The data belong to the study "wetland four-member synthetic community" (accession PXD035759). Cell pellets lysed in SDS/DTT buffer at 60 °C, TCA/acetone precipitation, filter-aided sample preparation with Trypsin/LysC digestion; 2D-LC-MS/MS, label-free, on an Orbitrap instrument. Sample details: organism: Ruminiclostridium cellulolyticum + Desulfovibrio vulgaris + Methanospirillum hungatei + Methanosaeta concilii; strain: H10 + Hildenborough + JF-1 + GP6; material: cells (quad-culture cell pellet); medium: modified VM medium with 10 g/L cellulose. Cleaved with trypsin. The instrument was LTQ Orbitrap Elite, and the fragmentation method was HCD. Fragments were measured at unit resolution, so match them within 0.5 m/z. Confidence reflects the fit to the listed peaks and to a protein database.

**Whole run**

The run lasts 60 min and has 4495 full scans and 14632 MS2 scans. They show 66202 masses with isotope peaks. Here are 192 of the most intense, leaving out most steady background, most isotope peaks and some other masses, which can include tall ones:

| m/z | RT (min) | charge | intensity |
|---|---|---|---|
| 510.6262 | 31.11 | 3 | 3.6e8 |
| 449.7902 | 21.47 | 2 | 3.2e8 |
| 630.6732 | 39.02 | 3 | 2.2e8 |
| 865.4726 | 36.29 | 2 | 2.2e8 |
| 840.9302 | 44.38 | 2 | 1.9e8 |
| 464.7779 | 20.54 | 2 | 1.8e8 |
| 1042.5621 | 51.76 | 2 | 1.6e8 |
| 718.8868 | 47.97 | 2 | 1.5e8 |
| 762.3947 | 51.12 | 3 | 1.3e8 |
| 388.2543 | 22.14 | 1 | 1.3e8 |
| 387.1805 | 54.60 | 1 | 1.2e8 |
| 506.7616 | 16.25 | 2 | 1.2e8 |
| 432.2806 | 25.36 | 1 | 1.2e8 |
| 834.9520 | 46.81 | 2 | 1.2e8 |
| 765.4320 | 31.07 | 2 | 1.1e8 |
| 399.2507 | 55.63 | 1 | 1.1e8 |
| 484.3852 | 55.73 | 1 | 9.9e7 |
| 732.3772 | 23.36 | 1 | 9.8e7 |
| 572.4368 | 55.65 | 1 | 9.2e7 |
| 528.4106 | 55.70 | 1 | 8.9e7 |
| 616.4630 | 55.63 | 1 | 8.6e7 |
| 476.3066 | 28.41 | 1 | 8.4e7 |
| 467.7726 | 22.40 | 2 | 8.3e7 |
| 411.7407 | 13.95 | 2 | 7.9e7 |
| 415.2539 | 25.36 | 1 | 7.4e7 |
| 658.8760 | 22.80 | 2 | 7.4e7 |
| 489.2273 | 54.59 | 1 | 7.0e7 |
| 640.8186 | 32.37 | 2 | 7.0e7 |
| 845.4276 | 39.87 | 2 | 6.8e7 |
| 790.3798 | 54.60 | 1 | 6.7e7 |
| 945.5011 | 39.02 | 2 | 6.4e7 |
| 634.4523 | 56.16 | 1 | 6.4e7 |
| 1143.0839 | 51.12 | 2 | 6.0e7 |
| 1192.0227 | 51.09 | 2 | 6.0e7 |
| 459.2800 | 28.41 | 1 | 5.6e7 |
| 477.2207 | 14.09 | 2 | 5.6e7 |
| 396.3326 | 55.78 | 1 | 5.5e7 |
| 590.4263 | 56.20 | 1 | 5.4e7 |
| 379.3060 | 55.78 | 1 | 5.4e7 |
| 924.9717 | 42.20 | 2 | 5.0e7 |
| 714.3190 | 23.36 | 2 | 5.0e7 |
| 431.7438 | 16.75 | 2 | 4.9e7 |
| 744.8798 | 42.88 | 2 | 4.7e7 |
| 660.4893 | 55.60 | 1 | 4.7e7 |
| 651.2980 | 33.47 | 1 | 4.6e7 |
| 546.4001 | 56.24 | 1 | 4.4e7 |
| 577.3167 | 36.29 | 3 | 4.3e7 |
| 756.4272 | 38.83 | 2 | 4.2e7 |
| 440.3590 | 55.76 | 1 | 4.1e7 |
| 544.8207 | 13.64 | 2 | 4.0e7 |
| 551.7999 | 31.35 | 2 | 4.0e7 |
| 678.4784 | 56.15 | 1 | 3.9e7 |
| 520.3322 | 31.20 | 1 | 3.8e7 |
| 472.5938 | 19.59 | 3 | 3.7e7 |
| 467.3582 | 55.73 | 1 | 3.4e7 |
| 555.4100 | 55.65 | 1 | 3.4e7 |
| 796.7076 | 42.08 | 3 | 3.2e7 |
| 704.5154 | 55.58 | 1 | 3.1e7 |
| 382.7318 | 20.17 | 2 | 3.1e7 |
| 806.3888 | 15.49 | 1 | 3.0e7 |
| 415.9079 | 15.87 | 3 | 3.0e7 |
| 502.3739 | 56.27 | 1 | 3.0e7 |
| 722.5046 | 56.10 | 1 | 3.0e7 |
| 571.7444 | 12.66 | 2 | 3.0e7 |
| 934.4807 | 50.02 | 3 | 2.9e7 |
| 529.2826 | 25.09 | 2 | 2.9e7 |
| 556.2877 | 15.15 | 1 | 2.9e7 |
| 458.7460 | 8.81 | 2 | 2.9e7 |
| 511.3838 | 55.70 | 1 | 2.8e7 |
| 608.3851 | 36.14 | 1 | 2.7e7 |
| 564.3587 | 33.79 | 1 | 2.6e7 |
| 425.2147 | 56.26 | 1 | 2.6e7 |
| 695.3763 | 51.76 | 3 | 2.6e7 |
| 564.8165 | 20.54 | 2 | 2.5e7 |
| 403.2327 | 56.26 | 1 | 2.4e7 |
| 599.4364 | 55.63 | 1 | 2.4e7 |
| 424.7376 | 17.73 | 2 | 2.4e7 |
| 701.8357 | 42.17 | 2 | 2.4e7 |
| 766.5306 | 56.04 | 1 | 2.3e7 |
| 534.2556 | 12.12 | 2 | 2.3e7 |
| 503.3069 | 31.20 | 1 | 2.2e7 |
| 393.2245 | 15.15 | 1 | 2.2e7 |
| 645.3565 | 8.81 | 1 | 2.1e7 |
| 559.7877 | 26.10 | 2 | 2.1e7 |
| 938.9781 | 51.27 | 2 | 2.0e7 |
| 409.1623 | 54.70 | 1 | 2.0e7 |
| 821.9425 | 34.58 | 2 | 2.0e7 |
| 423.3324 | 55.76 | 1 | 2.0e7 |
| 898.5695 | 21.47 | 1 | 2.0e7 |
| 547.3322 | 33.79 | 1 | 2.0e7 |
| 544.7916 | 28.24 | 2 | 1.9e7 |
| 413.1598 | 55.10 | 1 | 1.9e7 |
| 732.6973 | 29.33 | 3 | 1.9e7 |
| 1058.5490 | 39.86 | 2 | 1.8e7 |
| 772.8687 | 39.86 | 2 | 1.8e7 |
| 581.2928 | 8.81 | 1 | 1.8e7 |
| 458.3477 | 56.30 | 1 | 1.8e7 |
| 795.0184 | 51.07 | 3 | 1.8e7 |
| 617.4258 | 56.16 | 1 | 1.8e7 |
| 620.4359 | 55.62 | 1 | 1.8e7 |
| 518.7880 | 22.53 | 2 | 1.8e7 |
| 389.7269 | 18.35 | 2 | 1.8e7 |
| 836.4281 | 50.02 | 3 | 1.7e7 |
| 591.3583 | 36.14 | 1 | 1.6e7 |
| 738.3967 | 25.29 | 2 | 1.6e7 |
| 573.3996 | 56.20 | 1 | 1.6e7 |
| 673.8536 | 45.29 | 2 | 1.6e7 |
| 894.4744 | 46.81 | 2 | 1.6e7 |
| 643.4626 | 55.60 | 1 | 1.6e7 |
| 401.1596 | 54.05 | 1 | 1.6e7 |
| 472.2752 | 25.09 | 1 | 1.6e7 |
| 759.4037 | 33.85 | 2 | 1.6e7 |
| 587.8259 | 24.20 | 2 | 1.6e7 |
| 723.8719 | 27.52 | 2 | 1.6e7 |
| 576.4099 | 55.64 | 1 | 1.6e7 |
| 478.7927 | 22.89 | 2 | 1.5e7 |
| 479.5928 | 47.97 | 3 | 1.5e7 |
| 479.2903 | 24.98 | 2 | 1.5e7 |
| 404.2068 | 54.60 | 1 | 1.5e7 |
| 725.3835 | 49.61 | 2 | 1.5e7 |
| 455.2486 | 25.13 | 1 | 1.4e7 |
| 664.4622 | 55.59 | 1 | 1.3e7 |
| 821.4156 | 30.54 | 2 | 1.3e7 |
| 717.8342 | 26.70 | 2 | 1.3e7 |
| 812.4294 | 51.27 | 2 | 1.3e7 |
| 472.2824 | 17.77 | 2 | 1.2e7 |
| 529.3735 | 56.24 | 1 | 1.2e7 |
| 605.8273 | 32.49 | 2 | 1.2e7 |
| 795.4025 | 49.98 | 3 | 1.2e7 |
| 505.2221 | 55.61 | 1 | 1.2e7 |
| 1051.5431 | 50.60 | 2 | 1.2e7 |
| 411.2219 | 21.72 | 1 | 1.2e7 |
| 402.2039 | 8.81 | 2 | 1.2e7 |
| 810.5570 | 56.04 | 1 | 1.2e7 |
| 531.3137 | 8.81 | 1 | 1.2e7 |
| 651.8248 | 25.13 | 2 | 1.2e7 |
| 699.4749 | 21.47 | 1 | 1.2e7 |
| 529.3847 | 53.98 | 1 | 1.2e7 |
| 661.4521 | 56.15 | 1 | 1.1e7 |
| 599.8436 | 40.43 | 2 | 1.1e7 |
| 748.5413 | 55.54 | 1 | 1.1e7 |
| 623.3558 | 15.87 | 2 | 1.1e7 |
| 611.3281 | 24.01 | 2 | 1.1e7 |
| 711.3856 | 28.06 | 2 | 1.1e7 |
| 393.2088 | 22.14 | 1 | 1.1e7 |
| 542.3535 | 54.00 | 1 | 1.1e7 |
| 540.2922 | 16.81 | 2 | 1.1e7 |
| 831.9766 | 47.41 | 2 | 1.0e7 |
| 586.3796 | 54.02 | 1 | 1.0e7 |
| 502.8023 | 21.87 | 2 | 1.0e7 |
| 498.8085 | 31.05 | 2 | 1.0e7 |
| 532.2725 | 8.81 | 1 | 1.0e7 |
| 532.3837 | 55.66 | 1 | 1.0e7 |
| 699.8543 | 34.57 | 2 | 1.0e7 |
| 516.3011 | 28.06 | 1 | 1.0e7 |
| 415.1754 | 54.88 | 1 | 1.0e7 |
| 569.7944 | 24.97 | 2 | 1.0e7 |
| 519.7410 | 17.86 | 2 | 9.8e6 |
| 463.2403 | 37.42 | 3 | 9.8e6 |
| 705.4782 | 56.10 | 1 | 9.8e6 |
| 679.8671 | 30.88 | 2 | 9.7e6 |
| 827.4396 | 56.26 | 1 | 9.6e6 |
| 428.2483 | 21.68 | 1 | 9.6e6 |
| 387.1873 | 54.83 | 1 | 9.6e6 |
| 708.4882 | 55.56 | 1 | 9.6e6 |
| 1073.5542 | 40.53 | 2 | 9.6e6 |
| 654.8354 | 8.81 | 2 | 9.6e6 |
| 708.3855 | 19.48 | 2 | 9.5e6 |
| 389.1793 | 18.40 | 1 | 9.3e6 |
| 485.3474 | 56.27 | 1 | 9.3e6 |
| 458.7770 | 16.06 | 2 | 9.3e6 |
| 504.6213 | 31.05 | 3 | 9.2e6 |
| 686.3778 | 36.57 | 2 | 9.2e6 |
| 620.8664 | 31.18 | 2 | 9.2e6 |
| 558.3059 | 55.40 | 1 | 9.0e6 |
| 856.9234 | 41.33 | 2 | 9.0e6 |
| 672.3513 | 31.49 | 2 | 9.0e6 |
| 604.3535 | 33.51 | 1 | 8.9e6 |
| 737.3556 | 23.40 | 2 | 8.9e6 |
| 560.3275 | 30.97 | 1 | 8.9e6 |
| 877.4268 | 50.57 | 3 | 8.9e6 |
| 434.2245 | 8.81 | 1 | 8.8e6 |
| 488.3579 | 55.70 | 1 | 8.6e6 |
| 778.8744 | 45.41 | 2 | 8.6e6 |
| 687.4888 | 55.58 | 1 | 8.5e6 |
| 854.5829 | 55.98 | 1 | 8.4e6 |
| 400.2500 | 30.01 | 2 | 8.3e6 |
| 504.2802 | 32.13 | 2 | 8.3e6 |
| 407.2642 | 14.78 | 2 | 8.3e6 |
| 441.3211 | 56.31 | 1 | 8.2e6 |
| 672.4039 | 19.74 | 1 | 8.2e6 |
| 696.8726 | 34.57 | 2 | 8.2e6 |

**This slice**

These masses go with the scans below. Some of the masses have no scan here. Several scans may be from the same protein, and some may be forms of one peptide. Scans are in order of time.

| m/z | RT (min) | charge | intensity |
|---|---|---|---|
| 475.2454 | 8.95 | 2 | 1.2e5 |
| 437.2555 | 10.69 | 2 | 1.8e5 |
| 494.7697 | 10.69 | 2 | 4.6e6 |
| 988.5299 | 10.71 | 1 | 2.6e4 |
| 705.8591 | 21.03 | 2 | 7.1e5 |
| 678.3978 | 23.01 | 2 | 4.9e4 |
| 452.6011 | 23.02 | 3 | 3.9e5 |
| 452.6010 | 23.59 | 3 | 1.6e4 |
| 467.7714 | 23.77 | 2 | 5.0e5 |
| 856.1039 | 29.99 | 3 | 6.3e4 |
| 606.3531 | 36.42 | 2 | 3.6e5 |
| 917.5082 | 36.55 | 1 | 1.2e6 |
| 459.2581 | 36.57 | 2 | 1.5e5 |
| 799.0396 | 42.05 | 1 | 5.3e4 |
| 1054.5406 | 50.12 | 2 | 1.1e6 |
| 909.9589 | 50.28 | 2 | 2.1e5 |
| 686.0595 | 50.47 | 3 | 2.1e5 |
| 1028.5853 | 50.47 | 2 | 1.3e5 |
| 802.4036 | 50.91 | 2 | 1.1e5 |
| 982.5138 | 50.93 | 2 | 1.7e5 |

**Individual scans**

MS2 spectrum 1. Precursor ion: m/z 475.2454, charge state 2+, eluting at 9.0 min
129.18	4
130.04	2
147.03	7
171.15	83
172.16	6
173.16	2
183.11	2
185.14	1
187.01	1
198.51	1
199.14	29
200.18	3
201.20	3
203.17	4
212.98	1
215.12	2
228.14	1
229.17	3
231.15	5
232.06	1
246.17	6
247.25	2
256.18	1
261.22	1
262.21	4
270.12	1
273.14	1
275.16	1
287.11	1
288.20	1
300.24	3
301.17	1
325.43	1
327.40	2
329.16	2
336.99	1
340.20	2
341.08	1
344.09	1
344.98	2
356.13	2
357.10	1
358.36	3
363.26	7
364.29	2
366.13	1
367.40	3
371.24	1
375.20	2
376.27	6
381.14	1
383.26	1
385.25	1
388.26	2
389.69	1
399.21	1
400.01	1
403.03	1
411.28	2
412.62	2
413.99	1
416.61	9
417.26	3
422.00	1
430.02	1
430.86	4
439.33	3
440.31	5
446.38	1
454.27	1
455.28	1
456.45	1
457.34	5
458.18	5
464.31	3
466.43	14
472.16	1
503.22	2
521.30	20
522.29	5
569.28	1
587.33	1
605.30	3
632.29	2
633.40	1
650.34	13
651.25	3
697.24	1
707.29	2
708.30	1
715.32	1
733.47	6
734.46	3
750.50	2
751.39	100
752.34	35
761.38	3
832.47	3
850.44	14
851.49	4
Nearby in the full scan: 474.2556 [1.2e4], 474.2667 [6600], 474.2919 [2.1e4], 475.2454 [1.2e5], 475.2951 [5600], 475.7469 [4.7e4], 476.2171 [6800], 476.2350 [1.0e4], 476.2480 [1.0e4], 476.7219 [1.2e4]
Candidate sequences:
1. VVTEGTTDK (99%)
Peak identities: 129.18 -> y1-H2O | 171.15 -> a2 | 199.14 -> b2 | 262.21 -> y2 | 300.24 -> b3 | 363.26 -> y3 | 364.29 -> y3 iso1 | 411.28 -> b4-H2O | 416.61 -> y8-H2O^2 | 464.31 -> y4 | 466.43 -> precursor-H2O^2 | 521.30 -> y5 | 522.29 -> y5 iso1 | 650.34 -> y6 | 651.25 -> y6 iso1 | 733.47 -> y7-H2O | 751.39 -> y7 | 752.34 -> y7 iso1 | 832.47 -> y8-H2O | 850.44 -> y8 | 851.49 -> y8 iso1

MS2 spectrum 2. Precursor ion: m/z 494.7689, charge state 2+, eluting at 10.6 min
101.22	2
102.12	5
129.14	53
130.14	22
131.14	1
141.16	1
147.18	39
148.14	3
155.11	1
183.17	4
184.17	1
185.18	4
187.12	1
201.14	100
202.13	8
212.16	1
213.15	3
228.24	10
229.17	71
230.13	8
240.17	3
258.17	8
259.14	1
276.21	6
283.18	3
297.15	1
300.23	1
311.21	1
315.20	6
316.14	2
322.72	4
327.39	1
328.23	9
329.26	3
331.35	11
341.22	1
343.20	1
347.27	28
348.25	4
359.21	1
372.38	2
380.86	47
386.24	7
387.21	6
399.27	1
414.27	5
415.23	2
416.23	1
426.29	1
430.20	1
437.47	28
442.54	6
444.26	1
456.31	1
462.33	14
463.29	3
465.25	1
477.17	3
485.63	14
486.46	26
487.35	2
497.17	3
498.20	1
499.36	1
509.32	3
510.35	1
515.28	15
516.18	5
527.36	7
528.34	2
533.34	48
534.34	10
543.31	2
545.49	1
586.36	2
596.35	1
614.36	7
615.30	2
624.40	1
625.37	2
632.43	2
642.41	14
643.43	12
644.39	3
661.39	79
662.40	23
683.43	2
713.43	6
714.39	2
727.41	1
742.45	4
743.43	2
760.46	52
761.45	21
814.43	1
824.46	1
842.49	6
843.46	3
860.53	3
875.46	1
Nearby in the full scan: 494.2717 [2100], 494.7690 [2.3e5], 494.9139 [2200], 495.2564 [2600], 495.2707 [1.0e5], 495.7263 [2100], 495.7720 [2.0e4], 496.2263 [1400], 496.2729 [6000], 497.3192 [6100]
Candidate sequences:
1. DLVKADAEK (99%)
Peak identities: 129.14 -> y1-H2O | 147.18 -> y1 | 201.14 -> a2 | 229.17 -> b2 | 276.21 -> y2 | 328.23 -> b3 | 331.35 -> y6^2 | 347.27 -> y3 | 380.86 -> y7^2 | 437.47 -> y8^2 | 462.33 -> y4 | 463.29 -> y4 iso1 | 485.63 -> precursor-H2O^2 | 509.32 -> b5-H2O | 515.28 -> y5-H2O | 516.18 -> y5-H2O iso1 | 527.36 -> b5 | 528.34 -> b5 iso1 | 533.34 -> y5 | 534.34 -> y5 iso1 | 642.41 -> b6 | 661.39 -> y6 | 662.40 -> y6 iso1 | 713.43 -> b7 | 714.39 -> b7 iso1 | 742.45 -> y7-H2O | 760.46 -> y7 | 761.45 -> y7 iso1 | 842.49 -> b8 | 843.46 -> b8 iso1

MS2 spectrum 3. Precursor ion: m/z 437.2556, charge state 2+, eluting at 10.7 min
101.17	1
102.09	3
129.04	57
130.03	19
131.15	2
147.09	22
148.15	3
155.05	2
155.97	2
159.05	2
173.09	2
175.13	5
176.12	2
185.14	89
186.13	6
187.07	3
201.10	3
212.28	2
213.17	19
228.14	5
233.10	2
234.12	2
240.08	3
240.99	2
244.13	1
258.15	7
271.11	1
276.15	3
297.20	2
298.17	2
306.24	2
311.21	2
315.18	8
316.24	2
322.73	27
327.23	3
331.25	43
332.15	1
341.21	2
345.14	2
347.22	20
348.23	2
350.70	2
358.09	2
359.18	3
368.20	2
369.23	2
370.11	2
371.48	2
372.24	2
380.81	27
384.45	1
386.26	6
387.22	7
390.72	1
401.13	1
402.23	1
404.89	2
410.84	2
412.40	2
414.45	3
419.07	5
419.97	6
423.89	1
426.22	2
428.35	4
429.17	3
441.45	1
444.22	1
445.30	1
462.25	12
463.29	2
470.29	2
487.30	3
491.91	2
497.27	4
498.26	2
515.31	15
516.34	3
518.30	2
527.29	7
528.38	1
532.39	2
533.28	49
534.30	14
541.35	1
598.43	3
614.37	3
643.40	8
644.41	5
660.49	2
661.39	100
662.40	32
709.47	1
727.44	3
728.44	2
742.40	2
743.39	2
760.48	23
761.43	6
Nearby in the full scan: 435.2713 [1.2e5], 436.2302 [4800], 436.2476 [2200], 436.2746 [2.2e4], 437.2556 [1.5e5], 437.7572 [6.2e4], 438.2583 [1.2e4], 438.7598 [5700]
Compared with scan 2, this peptide measures about 115.03 Da lighter. The two peak together, so the shorter may have broken off the longer in the ion source. Recurring here: scan 2's y2, y3, y4, y5, y6, y6^2, y7 and y7^2. Moved by the same mass: scan 2's b3 to 213.17 (b2 here), b5 to 412.40 (b4 here), b6 to 527.29 (b5 here), b7 to 598.43 (b6 here), b8 to 727.44 (b7 here).
Candidate sequences:
1. LVKADAEK (99%)
Peak identities: 129.04 -> y1-H2O | 147.09 -> y1 | 185.14 -> a2 | 213.17 -> b2 | 276.15 -> y2 | 331.25 -> y6^2 | 341.21 -> b3 | 347.22 -> y3 | 380.81 -> y7^2 | 412.40 -> b4 | 462.25 -> y4 | 463.29 -> y4 iso1 | 515.31 -> y5-H2O | 527.29 -> b5 | 528.38 -> b5 iso1 | 533.28 -> y5 | 534.30 -> y5 iso1 | 598.43 -> b6 | 643.40 -> y6-H2O | 661.39 -> y6 | 662.40 -> y6 iso1 | 727.44 -> b7 | 728.44 -> b7 iso1 | 760.48 -> y7 | 761.43 -> y7 iso1

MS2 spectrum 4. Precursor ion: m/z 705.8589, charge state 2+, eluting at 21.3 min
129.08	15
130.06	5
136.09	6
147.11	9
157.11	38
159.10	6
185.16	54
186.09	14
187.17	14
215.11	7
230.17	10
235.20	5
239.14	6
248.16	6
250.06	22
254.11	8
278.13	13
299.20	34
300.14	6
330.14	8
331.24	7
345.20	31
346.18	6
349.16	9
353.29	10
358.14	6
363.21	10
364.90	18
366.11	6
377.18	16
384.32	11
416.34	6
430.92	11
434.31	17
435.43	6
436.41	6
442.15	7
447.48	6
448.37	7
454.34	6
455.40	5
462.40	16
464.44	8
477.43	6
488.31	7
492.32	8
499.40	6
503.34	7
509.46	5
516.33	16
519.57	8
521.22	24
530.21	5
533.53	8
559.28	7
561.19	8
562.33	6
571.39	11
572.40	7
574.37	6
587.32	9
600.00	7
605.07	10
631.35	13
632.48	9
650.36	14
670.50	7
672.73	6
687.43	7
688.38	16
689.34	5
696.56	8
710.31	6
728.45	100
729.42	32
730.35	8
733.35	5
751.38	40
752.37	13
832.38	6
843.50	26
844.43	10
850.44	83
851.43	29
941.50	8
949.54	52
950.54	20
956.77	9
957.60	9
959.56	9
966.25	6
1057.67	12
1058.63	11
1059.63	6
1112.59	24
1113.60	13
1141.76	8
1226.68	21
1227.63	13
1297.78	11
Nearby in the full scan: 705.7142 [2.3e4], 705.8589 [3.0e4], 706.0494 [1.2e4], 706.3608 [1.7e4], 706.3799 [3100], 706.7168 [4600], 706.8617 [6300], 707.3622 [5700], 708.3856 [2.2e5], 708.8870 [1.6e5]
Relative to scan 1, this peptide measures about 461.23 Da heavier. The peaks in common include that scan's y3, y5, y6, y7 and y8.
Candidate sequences:
1. IANYVVTEGTTDK (98%)
Peak identities: 129.08 -> y1-H2O | 136.09 -> Y immonium | 147.11 -> y1 | 157.11 -> a2 | 185.16 -> b2 | 299.20 -> b3 | 345.20 -> y3-H2O | 363.21 -> y3 | 434.31 -> a4 | 462.40 -> b4 | 503.34 -> y5-H2O | 521.22 -> y5 | 561.19 -> b5 | 650.36 -> y6 | 733.35 -> y7-H2O | 751.38 -> y7 | 752.37 -> y7 iso1 | 832.38 -> y8-H2O | 850.44 -> y8 | 851.43 -> y8 iso1 | 949.54 -> y9 | 950.54 -> y9 iso1 | 1112.59 -> y10 | 1113.60 -> y10 iso1 | 1226.68 -> y11 | 1227.63 -> y11 iso1 | 1297.78 -> y12

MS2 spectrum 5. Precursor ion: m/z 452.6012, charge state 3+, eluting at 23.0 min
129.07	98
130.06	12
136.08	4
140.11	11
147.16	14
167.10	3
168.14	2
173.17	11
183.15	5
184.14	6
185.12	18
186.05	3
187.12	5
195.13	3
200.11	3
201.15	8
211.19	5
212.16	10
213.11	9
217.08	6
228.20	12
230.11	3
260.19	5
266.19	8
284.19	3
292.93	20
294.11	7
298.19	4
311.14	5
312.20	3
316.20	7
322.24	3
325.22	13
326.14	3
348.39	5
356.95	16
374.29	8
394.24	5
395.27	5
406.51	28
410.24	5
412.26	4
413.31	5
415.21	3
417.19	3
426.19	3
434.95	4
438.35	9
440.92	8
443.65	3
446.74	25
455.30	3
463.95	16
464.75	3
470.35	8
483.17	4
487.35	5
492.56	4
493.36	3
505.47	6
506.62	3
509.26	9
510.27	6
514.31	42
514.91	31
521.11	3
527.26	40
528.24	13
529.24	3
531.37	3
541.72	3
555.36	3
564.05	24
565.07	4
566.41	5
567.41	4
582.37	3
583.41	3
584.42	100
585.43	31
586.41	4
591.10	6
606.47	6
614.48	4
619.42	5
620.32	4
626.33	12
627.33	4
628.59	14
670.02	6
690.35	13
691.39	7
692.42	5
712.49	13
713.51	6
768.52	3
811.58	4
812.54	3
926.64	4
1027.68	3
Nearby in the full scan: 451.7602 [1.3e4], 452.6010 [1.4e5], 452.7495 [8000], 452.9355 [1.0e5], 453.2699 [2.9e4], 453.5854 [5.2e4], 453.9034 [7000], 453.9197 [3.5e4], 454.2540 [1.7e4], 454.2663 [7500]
Candidate sequences:
1. QTVTDVKPLNLK (99%)
Peak identities: 129.07 -> y1-H2O | 147.16 -> y1 | 212.16 -> b2-H2O | 230.11 -> b2 | 260.19 -> y2 | 292.93 -> y5^2 | 356.95 -> y6^2 | 374.29 -> y3 | 406.51 -> y7^2 | 446.74 -> precursor-H2O^3 | 463.95 -> y8^2 | 470.35 -> y4-NH3 | 487.35 -> y4 | 514.31 -> y9^2 | 527.26 -> b5-H2O | 528.24 -> b5-H2O iso1 | 564.05 -> y10^2 | 584.42 -> y5 | 585.43 -> y5 iso1 | 626.33 -> b6-H2O | 627.33 -> b6-H2O iso1 | 712.49 -> y6 | 713.51 -> y6 iso1 | 811.58 -> y7 | 926.64 -> y8 | 1027.68 -> y9

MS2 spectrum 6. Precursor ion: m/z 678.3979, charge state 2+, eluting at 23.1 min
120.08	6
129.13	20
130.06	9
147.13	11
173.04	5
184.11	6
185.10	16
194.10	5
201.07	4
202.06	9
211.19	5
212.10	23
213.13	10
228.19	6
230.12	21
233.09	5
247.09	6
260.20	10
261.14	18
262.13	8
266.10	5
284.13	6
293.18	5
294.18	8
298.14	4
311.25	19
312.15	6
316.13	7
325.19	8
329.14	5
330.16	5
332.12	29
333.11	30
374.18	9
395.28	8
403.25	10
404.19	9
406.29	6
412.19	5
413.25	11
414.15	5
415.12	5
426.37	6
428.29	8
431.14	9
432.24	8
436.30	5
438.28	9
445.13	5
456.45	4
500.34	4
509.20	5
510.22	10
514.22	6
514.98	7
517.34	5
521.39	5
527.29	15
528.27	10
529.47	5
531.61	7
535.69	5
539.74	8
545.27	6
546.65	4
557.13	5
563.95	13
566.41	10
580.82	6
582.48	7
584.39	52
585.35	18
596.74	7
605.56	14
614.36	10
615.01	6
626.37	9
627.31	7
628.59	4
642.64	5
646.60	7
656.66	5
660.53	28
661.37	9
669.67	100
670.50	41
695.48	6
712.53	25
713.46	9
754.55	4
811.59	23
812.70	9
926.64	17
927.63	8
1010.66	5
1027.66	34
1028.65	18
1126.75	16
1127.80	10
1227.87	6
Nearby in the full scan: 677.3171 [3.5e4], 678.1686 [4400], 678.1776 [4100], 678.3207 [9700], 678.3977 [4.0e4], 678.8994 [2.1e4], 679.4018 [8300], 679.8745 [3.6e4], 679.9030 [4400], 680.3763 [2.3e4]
Same neutral mass as scan 5, in a different charge state and at about the same time. Shared peaks include that scan's y3, y5, y6, y7, y7^2, y8, y9 and y10^2.
Candidate sequences:
1. QTVTDVKPLNLK (99%)
Peak identities: 129.13 -> y1-H2O | 147.13 -> y1 | 212.10 -> b2-H2O | 230.12 -> b2 | 260.20 -> y2 | 311.25 -> b3-H2O | 329.14 -> b3 | 374.18 -> y3 | 406.29 -> y7^2 | 412.19 -> b4-H2O | 413.25 -> b4-NH3 | 517.34 -> a5 | 527.29 -> b5-H2O | 545.27 -> b5 | 563.95 -> y10^2 | 566.41 -> y5-H2O | 584.39 -> y5 | 585.35 -> y5 iso1 | 605.56 -> b11^2 or y11-H2O^2 | 614.36 -> y11^2 | 626.37 -> b6-H2O | 669.67 -> precursor-H2O^2 | 695.48 -> y6-NH3 | 712.53 -> y6 | 713.46 -> y6 iso1 | 754.55 -> b7-H2O | 811.59 -> y7 | 812.70 -> y7 iso1 | 926.64 -> y8 | 927.63 -> y8 iso1 | 1010.66 -> y9-NH3 | 1027.66 -> y9 | 1028.65 -> y9 iso1 | 1126.75 -> y10 | 1127.80 -> y10 iso1 | 1227.87 -> y11

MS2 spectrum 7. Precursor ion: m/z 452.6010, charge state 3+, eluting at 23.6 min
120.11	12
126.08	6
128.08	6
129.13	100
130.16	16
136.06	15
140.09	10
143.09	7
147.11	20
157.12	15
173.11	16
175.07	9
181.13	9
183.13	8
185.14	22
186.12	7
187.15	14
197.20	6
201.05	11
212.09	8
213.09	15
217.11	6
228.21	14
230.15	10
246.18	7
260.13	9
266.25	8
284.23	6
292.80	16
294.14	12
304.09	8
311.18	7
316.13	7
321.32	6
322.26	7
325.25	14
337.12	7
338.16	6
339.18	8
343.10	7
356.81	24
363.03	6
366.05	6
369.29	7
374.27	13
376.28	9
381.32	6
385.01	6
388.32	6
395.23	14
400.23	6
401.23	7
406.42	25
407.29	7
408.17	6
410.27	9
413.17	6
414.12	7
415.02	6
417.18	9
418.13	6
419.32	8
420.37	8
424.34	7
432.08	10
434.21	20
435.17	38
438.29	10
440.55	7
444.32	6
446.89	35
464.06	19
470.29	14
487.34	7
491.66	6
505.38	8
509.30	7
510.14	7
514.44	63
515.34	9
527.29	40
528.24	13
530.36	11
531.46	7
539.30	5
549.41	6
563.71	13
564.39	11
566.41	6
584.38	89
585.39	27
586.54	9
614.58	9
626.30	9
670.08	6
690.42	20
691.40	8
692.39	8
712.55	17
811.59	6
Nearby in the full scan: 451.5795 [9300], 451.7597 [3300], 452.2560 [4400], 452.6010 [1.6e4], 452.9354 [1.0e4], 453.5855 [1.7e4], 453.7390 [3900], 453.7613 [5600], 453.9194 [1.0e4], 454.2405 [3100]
Same neutral mass as scan 6, in a different charge state. Shared peaks include scan 6's y1, y2, y3, y5, y6, y7, y7^2 and y11^2.
Candidate sequences:
1. QTVTDVKPLNLK (99%)
Peak identities: 129.13 -> y1-H2O | 147.11 -> y1 | 213.09 -> b2-NH3 | 230.15 -> b2 | 260.13 -> y2 | 292.80 -> y5^2 | 311.18 -> b3-H2O | 356.81 -> y6^2 | 374.27 -> y3 | 406.42 -> y7^2 | 435.17 -> b8^2 | 446.89 -> precursor-H2O^3 | 464.06 -> y8^2 | 470.29 -> y4-NH3 | 487.34 -> y4 | 514.44 -> y9^2 | 527.29 -> b5-H2O | 528.24 -> b5-H2O iso1 | 584.38 -> y5 | 585.39 -> y5 iso1 | 614.58 -> y11^2 | 712.55 -> y6 | 811.59 -> y7

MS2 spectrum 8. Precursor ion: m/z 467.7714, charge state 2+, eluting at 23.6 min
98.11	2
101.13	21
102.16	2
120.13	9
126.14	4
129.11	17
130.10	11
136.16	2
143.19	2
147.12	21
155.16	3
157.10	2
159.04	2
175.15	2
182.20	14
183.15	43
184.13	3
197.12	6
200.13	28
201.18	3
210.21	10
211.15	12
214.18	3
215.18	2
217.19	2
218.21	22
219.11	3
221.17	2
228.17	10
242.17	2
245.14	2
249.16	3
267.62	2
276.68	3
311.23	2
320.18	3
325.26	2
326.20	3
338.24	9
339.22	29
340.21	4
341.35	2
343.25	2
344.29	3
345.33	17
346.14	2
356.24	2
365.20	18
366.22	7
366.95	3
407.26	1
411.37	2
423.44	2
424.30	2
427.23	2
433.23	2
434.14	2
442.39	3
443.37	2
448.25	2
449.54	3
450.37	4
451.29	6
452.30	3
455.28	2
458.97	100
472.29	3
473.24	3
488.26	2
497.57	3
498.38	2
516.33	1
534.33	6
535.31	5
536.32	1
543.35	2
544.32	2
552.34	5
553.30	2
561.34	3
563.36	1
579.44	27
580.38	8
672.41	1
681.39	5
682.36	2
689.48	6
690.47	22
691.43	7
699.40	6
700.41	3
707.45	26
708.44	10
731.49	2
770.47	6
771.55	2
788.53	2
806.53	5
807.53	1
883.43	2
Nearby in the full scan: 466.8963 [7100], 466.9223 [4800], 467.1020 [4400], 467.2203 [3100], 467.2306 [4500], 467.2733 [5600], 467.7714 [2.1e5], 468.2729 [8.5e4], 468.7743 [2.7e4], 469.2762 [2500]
Candidate sequences:
1. QVQITFAK (99%)
Peak identities: 101.13 -> a1 | 120.13 -> F immonium | 129.11 -> y1-H2O | 147.12 -> y1 | 200.13 -> a2 or y2-H2O | 210.21 -> b2-H2O | 211.15 -> b2-NH3 | 218.21 -> y2 | 228.17 -> b2 | 338.24 -> b3-H2O | 339.22 -> b3-NH3 | 345.33 -> y6-H2O^2 | 356.24 -> b3 | 365.20 -> y3 | 448.25 -> y4-H2O | 451.29 -> b4-H2O | 458.97 -> precursor-H2O^2 | 552.34 -> b5-H2O | 561.34 -> y5-H2O | 579.44 -> y5 | 580.38 -> y5 iso1 | 690.47 -> y6-NH3 | 691.43 -> y6-NH3 iso1 | 699.40 -> b6-H2O | 707.45 -> y6 | 708.44 -> y6 iso1 | 770.47 -> b7-H2O | 806.53 -> y7 | 807.53 -> y7 iso1

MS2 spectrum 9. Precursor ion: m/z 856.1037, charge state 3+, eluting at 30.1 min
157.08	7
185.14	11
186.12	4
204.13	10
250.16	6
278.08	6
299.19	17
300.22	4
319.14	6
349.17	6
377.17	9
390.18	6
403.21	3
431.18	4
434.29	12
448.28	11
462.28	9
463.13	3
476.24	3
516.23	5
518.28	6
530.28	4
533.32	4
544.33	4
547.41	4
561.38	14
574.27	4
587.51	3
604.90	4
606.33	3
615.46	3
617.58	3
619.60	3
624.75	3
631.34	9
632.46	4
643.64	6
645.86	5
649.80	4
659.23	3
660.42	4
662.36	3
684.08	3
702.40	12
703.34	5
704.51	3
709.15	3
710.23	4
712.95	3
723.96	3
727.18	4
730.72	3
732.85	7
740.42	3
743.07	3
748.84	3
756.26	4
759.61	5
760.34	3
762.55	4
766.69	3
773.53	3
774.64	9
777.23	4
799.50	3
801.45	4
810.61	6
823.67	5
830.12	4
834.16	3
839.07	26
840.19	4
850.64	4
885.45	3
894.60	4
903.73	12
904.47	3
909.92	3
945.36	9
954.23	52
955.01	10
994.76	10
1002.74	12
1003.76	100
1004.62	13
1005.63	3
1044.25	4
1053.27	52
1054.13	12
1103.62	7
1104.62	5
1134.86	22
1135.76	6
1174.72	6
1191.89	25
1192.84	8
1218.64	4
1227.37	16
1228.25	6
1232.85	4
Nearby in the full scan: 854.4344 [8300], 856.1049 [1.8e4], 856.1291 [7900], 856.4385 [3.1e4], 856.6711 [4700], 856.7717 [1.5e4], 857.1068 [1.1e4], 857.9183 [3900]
Relative to scan 4, the neutral mass is about 1155.59 Da heavier. The peaks in common include scan 4's b2, b3, b4 and b5.
Candidate sequences:
1. IANYVVTEGTTDKATGGSVALQADGK (99%)
Peak identities: 185.14 -> b2 | 204.13 -> y2 | 299.19 -> b3 | 319.14 -> y3 | 390.18 -> y4 | 434.29 -> a4 | 462.28 -> b4 | 463.13 -> b4 iso1 | 518.28 -> y5 | 544.33 -> b5-NH3 | 561.38 -> b5 | 631.34 -> y6 | 632.46 -> y6 iso1 | 660.42 -> b6 | 702.40 -> y7 | 703.34 -> y7 iso1 | 801.45 -> y8 | 839.07 -> y18^2 | 903.73 -> y19^2 | 954.23 -> y20^2 | 994.76 -> y21-H2O^2 | 1003.76 -> y21^2 | 1053.27 -> y22^2 | 1103.62 -> y12 | 1104.62 -> y12 iso1 | 1134.86 -> y23^2 | 1174.72 -> y13 | 1191.89 -> y24^2 | 1227.37 -> y25^2

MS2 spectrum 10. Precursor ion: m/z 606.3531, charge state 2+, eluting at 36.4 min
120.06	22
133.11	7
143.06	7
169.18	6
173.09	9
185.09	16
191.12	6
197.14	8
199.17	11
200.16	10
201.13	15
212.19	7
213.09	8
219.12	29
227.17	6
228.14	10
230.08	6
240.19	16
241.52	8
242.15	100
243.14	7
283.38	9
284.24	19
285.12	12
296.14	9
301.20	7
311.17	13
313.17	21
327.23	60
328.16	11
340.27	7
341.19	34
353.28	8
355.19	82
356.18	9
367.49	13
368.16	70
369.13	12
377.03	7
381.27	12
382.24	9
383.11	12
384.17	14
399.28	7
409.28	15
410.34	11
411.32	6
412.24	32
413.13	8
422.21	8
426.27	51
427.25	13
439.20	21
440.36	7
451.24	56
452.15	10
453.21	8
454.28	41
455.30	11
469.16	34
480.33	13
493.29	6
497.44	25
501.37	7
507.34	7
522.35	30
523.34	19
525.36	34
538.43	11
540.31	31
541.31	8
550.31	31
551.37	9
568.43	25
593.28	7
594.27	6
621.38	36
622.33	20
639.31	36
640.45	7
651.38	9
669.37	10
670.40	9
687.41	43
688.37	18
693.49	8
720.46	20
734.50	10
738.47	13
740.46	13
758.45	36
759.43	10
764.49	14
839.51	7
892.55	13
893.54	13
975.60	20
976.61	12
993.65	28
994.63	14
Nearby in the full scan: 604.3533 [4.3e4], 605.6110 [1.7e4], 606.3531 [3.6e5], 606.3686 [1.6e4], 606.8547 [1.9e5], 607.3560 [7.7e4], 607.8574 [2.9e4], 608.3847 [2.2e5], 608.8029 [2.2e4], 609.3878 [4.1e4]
Candidate sequences:
1. AGLIVAPAAQTVT (99%)
Peak identities: 120.06 -> y1 | 201.13 -> y2-H2O | 219.12 -> y2 | 242.15 -> b3 | 327.23 -> a4 | 355.19 -> b4 | 356.18 -> b4 iso1 | 426.27 -> a5 | 454.28 -> b5 | 455.30 -> b5 iso1 | 501.37 -> y5-H2O | 507.34 -> b6-H2O | 525.36 -> b6 | 669.37 -> y7-H2O | 687.41 -> y7 | 688.37 -> y7 iso1 | 693.49 -> b8 | 758.45 -> y8 | 759.43 -> y8 iso1 | 764.49 -> b9 | 839.51 -> y9-H2O | 892.55 -> b10 | 975.60 -> b11-H2O | 976.61 -> b11-H2O iso1 | 993.65 -> b11 | 994.63 -> b11 iso1

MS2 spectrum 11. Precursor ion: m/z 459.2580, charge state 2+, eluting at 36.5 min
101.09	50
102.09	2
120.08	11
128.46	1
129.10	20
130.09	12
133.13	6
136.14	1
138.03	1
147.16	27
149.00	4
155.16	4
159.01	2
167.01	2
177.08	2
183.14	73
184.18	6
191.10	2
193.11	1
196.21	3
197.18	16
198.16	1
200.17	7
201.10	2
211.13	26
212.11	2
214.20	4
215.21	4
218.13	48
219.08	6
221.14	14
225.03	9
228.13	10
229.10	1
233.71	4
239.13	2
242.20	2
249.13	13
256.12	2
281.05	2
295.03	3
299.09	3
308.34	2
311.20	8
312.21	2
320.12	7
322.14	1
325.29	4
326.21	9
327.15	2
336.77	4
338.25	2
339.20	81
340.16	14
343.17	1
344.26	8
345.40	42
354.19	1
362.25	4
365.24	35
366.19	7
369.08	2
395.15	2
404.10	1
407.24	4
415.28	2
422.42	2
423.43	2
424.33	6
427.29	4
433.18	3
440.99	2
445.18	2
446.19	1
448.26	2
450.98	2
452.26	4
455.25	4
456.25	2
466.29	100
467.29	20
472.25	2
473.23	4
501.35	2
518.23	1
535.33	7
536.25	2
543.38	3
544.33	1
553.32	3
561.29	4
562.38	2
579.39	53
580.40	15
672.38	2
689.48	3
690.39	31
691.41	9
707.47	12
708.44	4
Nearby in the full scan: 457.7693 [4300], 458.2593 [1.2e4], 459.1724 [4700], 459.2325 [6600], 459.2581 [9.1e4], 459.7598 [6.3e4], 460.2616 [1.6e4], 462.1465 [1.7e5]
Against scan 8, this peptide measures about 17.03 Da lighter. Recurring here: scan 8's y1, y2, y3, y5 and y6. Shifted by that mass: that scan's b2 to 211.13, b3 to 339.20.
Candidate sequences:
1. (pyro)-QVQITFAK (99%)
Peak identities: 120.08 -> F immonium | 129.10 -> y1-H2O | 147.16 -> y1 | 183.14 -> a2 | 200.17 -> y2-H2O | 211.13 -> b2 | 218.13 -> y2 | 311.20 -> a3 | 339.20 -> b3 | 365.24 -> y3 | 366.19 -> y3 iso1 | 448.26 -> y4-H2O | 452.26 -> b4 | 466.29 -> y4 | 467.29 -> y4 iso1 | 535.33 -> b5-H2O | 553.32 -> b5 | 561.29 -> y5-H2O | 579.39 -> y5 | 580.40 -> y5 iso1 | 689.48 -> y6-H2O | 690.39 -> y6-NH3 | 691.41 -> y6-NH3 iso1 | 707.47 -> y6 | 708.44 -> y6 iso1

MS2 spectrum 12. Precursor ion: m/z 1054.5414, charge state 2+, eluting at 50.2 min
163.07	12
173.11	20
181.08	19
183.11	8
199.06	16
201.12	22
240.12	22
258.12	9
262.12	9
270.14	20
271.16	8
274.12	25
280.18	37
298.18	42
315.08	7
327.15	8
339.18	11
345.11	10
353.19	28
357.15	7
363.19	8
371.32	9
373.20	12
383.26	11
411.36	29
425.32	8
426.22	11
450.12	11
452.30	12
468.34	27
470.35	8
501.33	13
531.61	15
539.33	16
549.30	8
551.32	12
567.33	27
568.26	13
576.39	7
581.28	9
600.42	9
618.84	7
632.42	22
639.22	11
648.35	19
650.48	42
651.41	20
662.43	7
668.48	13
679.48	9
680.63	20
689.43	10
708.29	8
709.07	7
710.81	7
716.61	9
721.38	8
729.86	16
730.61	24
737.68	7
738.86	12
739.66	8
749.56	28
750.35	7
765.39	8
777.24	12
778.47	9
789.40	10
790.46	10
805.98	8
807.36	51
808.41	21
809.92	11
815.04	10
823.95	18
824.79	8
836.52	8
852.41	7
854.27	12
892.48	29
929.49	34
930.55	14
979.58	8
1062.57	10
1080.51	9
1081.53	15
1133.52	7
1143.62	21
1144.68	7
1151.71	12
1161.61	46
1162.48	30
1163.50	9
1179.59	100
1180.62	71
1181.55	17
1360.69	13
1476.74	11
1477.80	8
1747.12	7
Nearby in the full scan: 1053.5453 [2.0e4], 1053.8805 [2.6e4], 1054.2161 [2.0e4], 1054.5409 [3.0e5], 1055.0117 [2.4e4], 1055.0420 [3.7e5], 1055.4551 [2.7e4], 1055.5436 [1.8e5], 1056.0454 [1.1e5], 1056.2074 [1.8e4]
Candidate sequences:
1. SDAVKFEDSTVPTVLGVTVSG (99%)
Peak identities: 163.07 -> y2 | 262.12 -> y3 | 274.12 -> b3 | 363.19 -> y4 | 373.20 -> b4 | 501.33 -> b5 | 632.42 -> y7 | 648.35 -> b6 | 823.95 -> b16^2 | 892.48 -> b8 | 929.49 -> y10 | 930.55 -> y10 iso1 | 979.58 -> b9 | 1062.57 -> b10-H2O | 1080.51 -> b10 | 1161.61 -> b11-H2O | 1162.48 -> b11-H2O iso1 | 1179.59 -> b11 | 1180.62 -> b11 iso1 | 1360.69 -> b13-NH3 | 1476.74 -> b14 | 1477.80 -> b14 iso1

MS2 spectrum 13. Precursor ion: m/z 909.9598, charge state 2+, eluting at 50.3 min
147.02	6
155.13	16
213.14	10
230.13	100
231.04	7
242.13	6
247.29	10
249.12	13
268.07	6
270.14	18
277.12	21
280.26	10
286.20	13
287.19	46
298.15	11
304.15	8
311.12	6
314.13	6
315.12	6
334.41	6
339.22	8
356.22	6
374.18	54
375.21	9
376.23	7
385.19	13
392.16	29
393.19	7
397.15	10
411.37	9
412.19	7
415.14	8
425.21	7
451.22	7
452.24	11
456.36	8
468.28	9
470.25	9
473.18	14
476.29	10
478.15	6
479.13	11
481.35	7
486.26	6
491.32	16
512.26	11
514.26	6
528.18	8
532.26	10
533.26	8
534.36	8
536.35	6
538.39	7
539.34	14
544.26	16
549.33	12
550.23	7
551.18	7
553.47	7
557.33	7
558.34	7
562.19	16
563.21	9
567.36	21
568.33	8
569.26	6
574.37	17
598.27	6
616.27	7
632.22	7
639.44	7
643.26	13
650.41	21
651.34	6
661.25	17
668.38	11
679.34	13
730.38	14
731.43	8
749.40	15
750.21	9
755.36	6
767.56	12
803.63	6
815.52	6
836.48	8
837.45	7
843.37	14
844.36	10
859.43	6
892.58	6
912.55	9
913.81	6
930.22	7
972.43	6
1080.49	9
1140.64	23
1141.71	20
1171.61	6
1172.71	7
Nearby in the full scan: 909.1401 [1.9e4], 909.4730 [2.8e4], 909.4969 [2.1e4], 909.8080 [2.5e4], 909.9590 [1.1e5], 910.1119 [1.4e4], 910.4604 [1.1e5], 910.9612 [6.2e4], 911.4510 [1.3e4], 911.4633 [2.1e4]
Candidate sequences:
1. FEDSTVPTVLGVTVSGPN (99%)
Peak identities: 213.14 -> y2-NH3 | 230.13 -> y2 | 249.12 -> a2 | 270.14 -> y3-NH3 | 277.12 -> b2 | 287.19 -> y3 | 356.22 -> y4-H2O | 374.18 -> y4 | 375.21 -> y4 iso1 | 392.16 -> b3 | 393.19 -> b3 iso1 | 451.22 -> a4 | 473.18 -> y5 | 479.13 -> b4 | 557.33 -> y6-NH3 | 562.19 -> b5-H2O | 574.37 -> y6 | 661.25 -> b6-H2O | 679.34 -> b6 | 730.38 -> y8 | 731.43 -> y8 iso1 | 843.37 -> y9 | 844.36 -> y9 iso1 | 859.43 -> b8-H2O | 1140.64 -> y12 | 1141.71 -> y12 iso1

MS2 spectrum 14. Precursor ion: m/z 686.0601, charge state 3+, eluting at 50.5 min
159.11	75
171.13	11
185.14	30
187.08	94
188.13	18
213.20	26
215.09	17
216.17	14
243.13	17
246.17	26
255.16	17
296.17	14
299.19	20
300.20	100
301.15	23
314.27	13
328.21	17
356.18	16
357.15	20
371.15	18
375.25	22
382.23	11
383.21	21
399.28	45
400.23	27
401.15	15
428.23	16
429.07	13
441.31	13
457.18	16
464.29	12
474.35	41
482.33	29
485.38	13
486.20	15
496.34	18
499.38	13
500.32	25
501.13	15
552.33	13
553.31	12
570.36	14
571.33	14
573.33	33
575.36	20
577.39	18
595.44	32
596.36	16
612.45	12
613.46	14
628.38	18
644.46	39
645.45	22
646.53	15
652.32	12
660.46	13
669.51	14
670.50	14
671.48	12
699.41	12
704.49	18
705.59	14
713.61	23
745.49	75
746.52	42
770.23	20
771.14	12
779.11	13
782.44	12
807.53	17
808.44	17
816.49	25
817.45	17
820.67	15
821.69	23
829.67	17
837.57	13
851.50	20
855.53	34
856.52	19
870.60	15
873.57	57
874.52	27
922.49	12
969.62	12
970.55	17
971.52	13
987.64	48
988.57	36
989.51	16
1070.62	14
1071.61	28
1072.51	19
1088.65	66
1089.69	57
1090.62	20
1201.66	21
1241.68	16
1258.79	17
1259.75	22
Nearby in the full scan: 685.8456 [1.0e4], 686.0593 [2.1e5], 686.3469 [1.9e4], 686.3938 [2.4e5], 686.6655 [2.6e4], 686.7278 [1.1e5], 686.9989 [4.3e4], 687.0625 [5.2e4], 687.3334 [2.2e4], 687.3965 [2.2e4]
Candidate sequences:
1. SVIVTLGQGITNGATAVVEVK (99%)
Peak identities: 159.11 -> a2 | 187.08 -> b2 | 246.17 -> y2 | 300.20 -> b3 | 375.25 -> y3 | 399.28 -> b4 | 474.35 -> y4 | 482.33 -> b5-H2O | 500.32 -> b5 | 573.33 -> y5 | 595.44 -> b6-H2O | 596.36 -> b6-H2O iso1 | 613.46 -> b6 | 644.46 -> y6 | 645.45 -> y6 iso1 | 745.49 -> y7 | 746.52 -> y7 iso1 | 779.11 -> y16^2 | 816.49 -> y8 | 829.67 -> y17^2 | 855.53 -> b9 | 873.57 -> y9 | 874.52 -> y9 iso1 | 987.64 -> y10 | 988.57 -> y10 iso1 | 1088.65 -> y11 | 1089.69 -> y11 iso1 | 1201.66 -> y12 | 1258.79 -> y13

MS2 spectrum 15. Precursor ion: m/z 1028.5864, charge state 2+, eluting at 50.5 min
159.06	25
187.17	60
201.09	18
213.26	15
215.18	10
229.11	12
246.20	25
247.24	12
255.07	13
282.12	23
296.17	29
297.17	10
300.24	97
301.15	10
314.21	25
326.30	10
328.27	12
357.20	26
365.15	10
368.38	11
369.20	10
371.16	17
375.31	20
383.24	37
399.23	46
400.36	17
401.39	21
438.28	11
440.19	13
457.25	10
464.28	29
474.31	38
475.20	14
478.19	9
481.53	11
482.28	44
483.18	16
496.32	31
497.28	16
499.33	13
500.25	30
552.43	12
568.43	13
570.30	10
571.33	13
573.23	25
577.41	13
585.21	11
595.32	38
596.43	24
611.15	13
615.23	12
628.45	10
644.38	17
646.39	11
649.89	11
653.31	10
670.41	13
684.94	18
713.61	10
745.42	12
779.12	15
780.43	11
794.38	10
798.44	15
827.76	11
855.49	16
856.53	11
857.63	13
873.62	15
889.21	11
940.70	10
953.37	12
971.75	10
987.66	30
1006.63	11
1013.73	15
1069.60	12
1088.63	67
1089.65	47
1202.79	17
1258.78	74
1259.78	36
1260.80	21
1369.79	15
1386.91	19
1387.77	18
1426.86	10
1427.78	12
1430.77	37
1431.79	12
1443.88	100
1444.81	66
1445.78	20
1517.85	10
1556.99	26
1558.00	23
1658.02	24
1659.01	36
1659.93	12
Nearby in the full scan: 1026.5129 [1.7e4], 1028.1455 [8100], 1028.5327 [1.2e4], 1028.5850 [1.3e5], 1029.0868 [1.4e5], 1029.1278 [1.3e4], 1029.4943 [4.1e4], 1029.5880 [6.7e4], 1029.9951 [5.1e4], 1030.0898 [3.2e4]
Same neutral mass as scan 14, in a different charge state and at about the same time. Recurring here: scan 14's y5, y6, y7, y9, y10, y11, y13 and y16^2.
Candidate sequences:
1. SVIVTLGQGITNGATAVVEVK (99%)
Peak identities: 159.06 -> a2 | 187.17 -> b2 | 246.20 -> y2 | 282.12 -> b3-H2O | 300.24 -> b3 | 357.20 -> y3-H2O | 375.31 -> y3 | 399.23 -> b4 | 400.36 -> b4 iso1 | 457.25 -> y4-NH3 | 474.31 -> y4 | 475.20 -> y4 iso1 | 482.28 -> b5-H2O | 483.18 -> b5-H2O iso1 | 500.25 -> b5 | 573.23 -> y5 | 595.32 -> b6-H2O | 644.38 -> y6 | 670.41 -> b7 | 745.42 -> y7 | 779.12 -> y16^2 | 780.43 -> b8-H2O | 798.44 -> b8 | 855.49 -> b9 | 856.53 -> b9 iso1 | 873.62 -> y9 | 987.66 -> y10 | 1069.60 -> b11 | 1088.63 -> y11 | 1089.65 -> y11 iso1 | 1258.78 -> y13 | 1259.78 -> y13 iso1 | 1369.79 -> y14-NH3 | 1386.91 -> y14 | 1387.77 -> y14 iso1 | 1443.88 -> y15 | 1444.81 -> y15 iso1 | 1556.99 -> y16 | 1558.00 -> y16 iso1 | 1658.02 -> y17

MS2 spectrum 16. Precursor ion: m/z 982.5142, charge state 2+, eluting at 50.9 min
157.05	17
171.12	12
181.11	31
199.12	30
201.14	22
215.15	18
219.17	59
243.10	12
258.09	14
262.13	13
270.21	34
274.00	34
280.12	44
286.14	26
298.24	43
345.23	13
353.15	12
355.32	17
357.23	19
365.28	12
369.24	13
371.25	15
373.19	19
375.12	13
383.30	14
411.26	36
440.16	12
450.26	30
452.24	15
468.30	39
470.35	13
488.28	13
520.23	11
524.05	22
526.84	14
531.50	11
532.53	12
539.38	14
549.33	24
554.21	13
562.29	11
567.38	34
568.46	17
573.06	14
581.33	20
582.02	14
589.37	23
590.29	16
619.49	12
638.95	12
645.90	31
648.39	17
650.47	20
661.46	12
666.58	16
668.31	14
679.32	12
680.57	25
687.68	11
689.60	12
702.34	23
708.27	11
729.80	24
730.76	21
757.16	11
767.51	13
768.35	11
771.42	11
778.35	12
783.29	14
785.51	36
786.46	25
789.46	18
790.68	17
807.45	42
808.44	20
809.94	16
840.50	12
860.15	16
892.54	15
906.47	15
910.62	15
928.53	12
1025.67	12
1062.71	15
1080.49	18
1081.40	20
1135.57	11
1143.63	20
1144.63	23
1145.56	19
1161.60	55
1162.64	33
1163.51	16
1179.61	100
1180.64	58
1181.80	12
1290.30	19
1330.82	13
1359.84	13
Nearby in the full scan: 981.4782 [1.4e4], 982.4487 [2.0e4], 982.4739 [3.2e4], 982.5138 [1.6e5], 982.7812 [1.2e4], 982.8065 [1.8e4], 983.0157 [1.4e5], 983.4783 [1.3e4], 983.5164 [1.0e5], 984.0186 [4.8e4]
Against scan 12, the neutral mass is about 144.05 Da lighter. Recurring here: that scan's b3, b4, b6, b8, b10 and b11. Moved by the same mass: that scan's y4 to 219.17 (y2 here), y7 to 488.28 (y5 here), y10 to 785.51 (y8 here).
Candidate sequences:
1. SDAVKFEDSTVPTVLGVTV (99%)
Peak identities: 201.14 -> y2-H2O | 219.17 -> y2 | 274.00 -> b3 | 345.23 -> a4 | 355.32 -> b4-H2O | 357.23 -> y4-H2O | 373.19 -> b4 | 375.12 -> y4 | 470.35 -> y5-H2O | 488.28 -> y5 | 648.39 -> b6 | 767.51 -> y8-H2O | 785.51 -> y8 | 892.54 -> b8 | 1080.49 -> b10 | 1161.60 -> b11-H2O | 1162.64 -> b11-H2O iso1 | 1179.61 -> b11 | 1180.64 -> b11 iso1

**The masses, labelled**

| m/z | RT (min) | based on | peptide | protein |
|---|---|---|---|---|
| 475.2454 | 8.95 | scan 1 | VVTEGTTDK | SLH domain-containing protein (B8I1Q1) |
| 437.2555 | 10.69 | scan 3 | LVKADAEK | SLH domain-containing protein (B8I1Q1) |
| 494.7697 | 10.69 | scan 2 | DLVKADAEK | SLH domain-containing protein (B8I1Q1) |
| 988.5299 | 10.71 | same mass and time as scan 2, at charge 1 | DLVKADAEK | SLH domain-containing protein (B8I1Q1) |
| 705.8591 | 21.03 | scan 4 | IANYVVTEGTTDK | SLH domain-containing protein (B8I1Q1) |
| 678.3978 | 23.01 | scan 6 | QTVTDVKPLNLK | SLH domain-containing protein (B8I1Q1) |
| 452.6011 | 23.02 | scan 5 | QTVTDVKPLNLK | SLH domain-containing protein (B8I1Q1) |
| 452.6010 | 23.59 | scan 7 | QTVTDVKPLNLK | SLH domain-containing protein (B8I1Q1) |
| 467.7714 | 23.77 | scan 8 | QVQITFAK | SLH domain-containing protein (B8I1Q1) |
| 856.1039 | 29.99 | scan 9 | IANYVVTEGTTDKATGGSVALQADGK | SLH domain-containing protein (B8I1Q1) |
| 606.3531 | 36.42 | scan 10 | AGLIVAPAAQTVT | SLH domain-containing protein (B8I1Q1) |
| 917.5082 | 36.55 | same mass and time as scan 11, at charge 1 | (pyro)-QVQITFAK | SLH domain-containing protein (B8I1Q1) |
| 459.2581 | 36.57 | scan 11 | (pyro)-QVQITFAK | SLH domain-containing protein (B8I1Q1) |
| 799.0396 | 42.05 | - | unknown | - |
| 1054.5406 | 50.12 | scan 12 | SDAVKFEDSTVPTVLGVTVSG | SLH domain-containing protein (B8I1Q1) |
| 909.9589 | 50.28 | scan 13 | FEDSTVPTVLGVTVSGPN | SLH domain-containing protein (B8I1Q1) |
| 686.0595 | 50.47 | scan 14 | SVIVTLGQGITNGATAVVEVK | SLH domain-containing protein (B8I1Q1) |
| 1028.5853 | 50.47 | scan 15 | SVIVTLGQGITNGATAVVEVK | SLH domain-containing protein (B8I1Q1) |
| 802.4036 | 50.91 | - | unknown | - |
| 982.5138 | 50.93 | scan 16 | SDAVKFEDSTVPTVLGVTV | SLH domain-containing protein (B8I1Q1) |

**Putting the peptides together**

- Scans 1, 2, 3, 4, 5, 6, 7, 8, 9, 10, 11, 12, 13, 14, 15 and 16: 12 peptides of SLH domain-containing protein (Ccel_3398, B8I1Q1). These scans cover residues 219-303 and 310-332 of its 974 residues.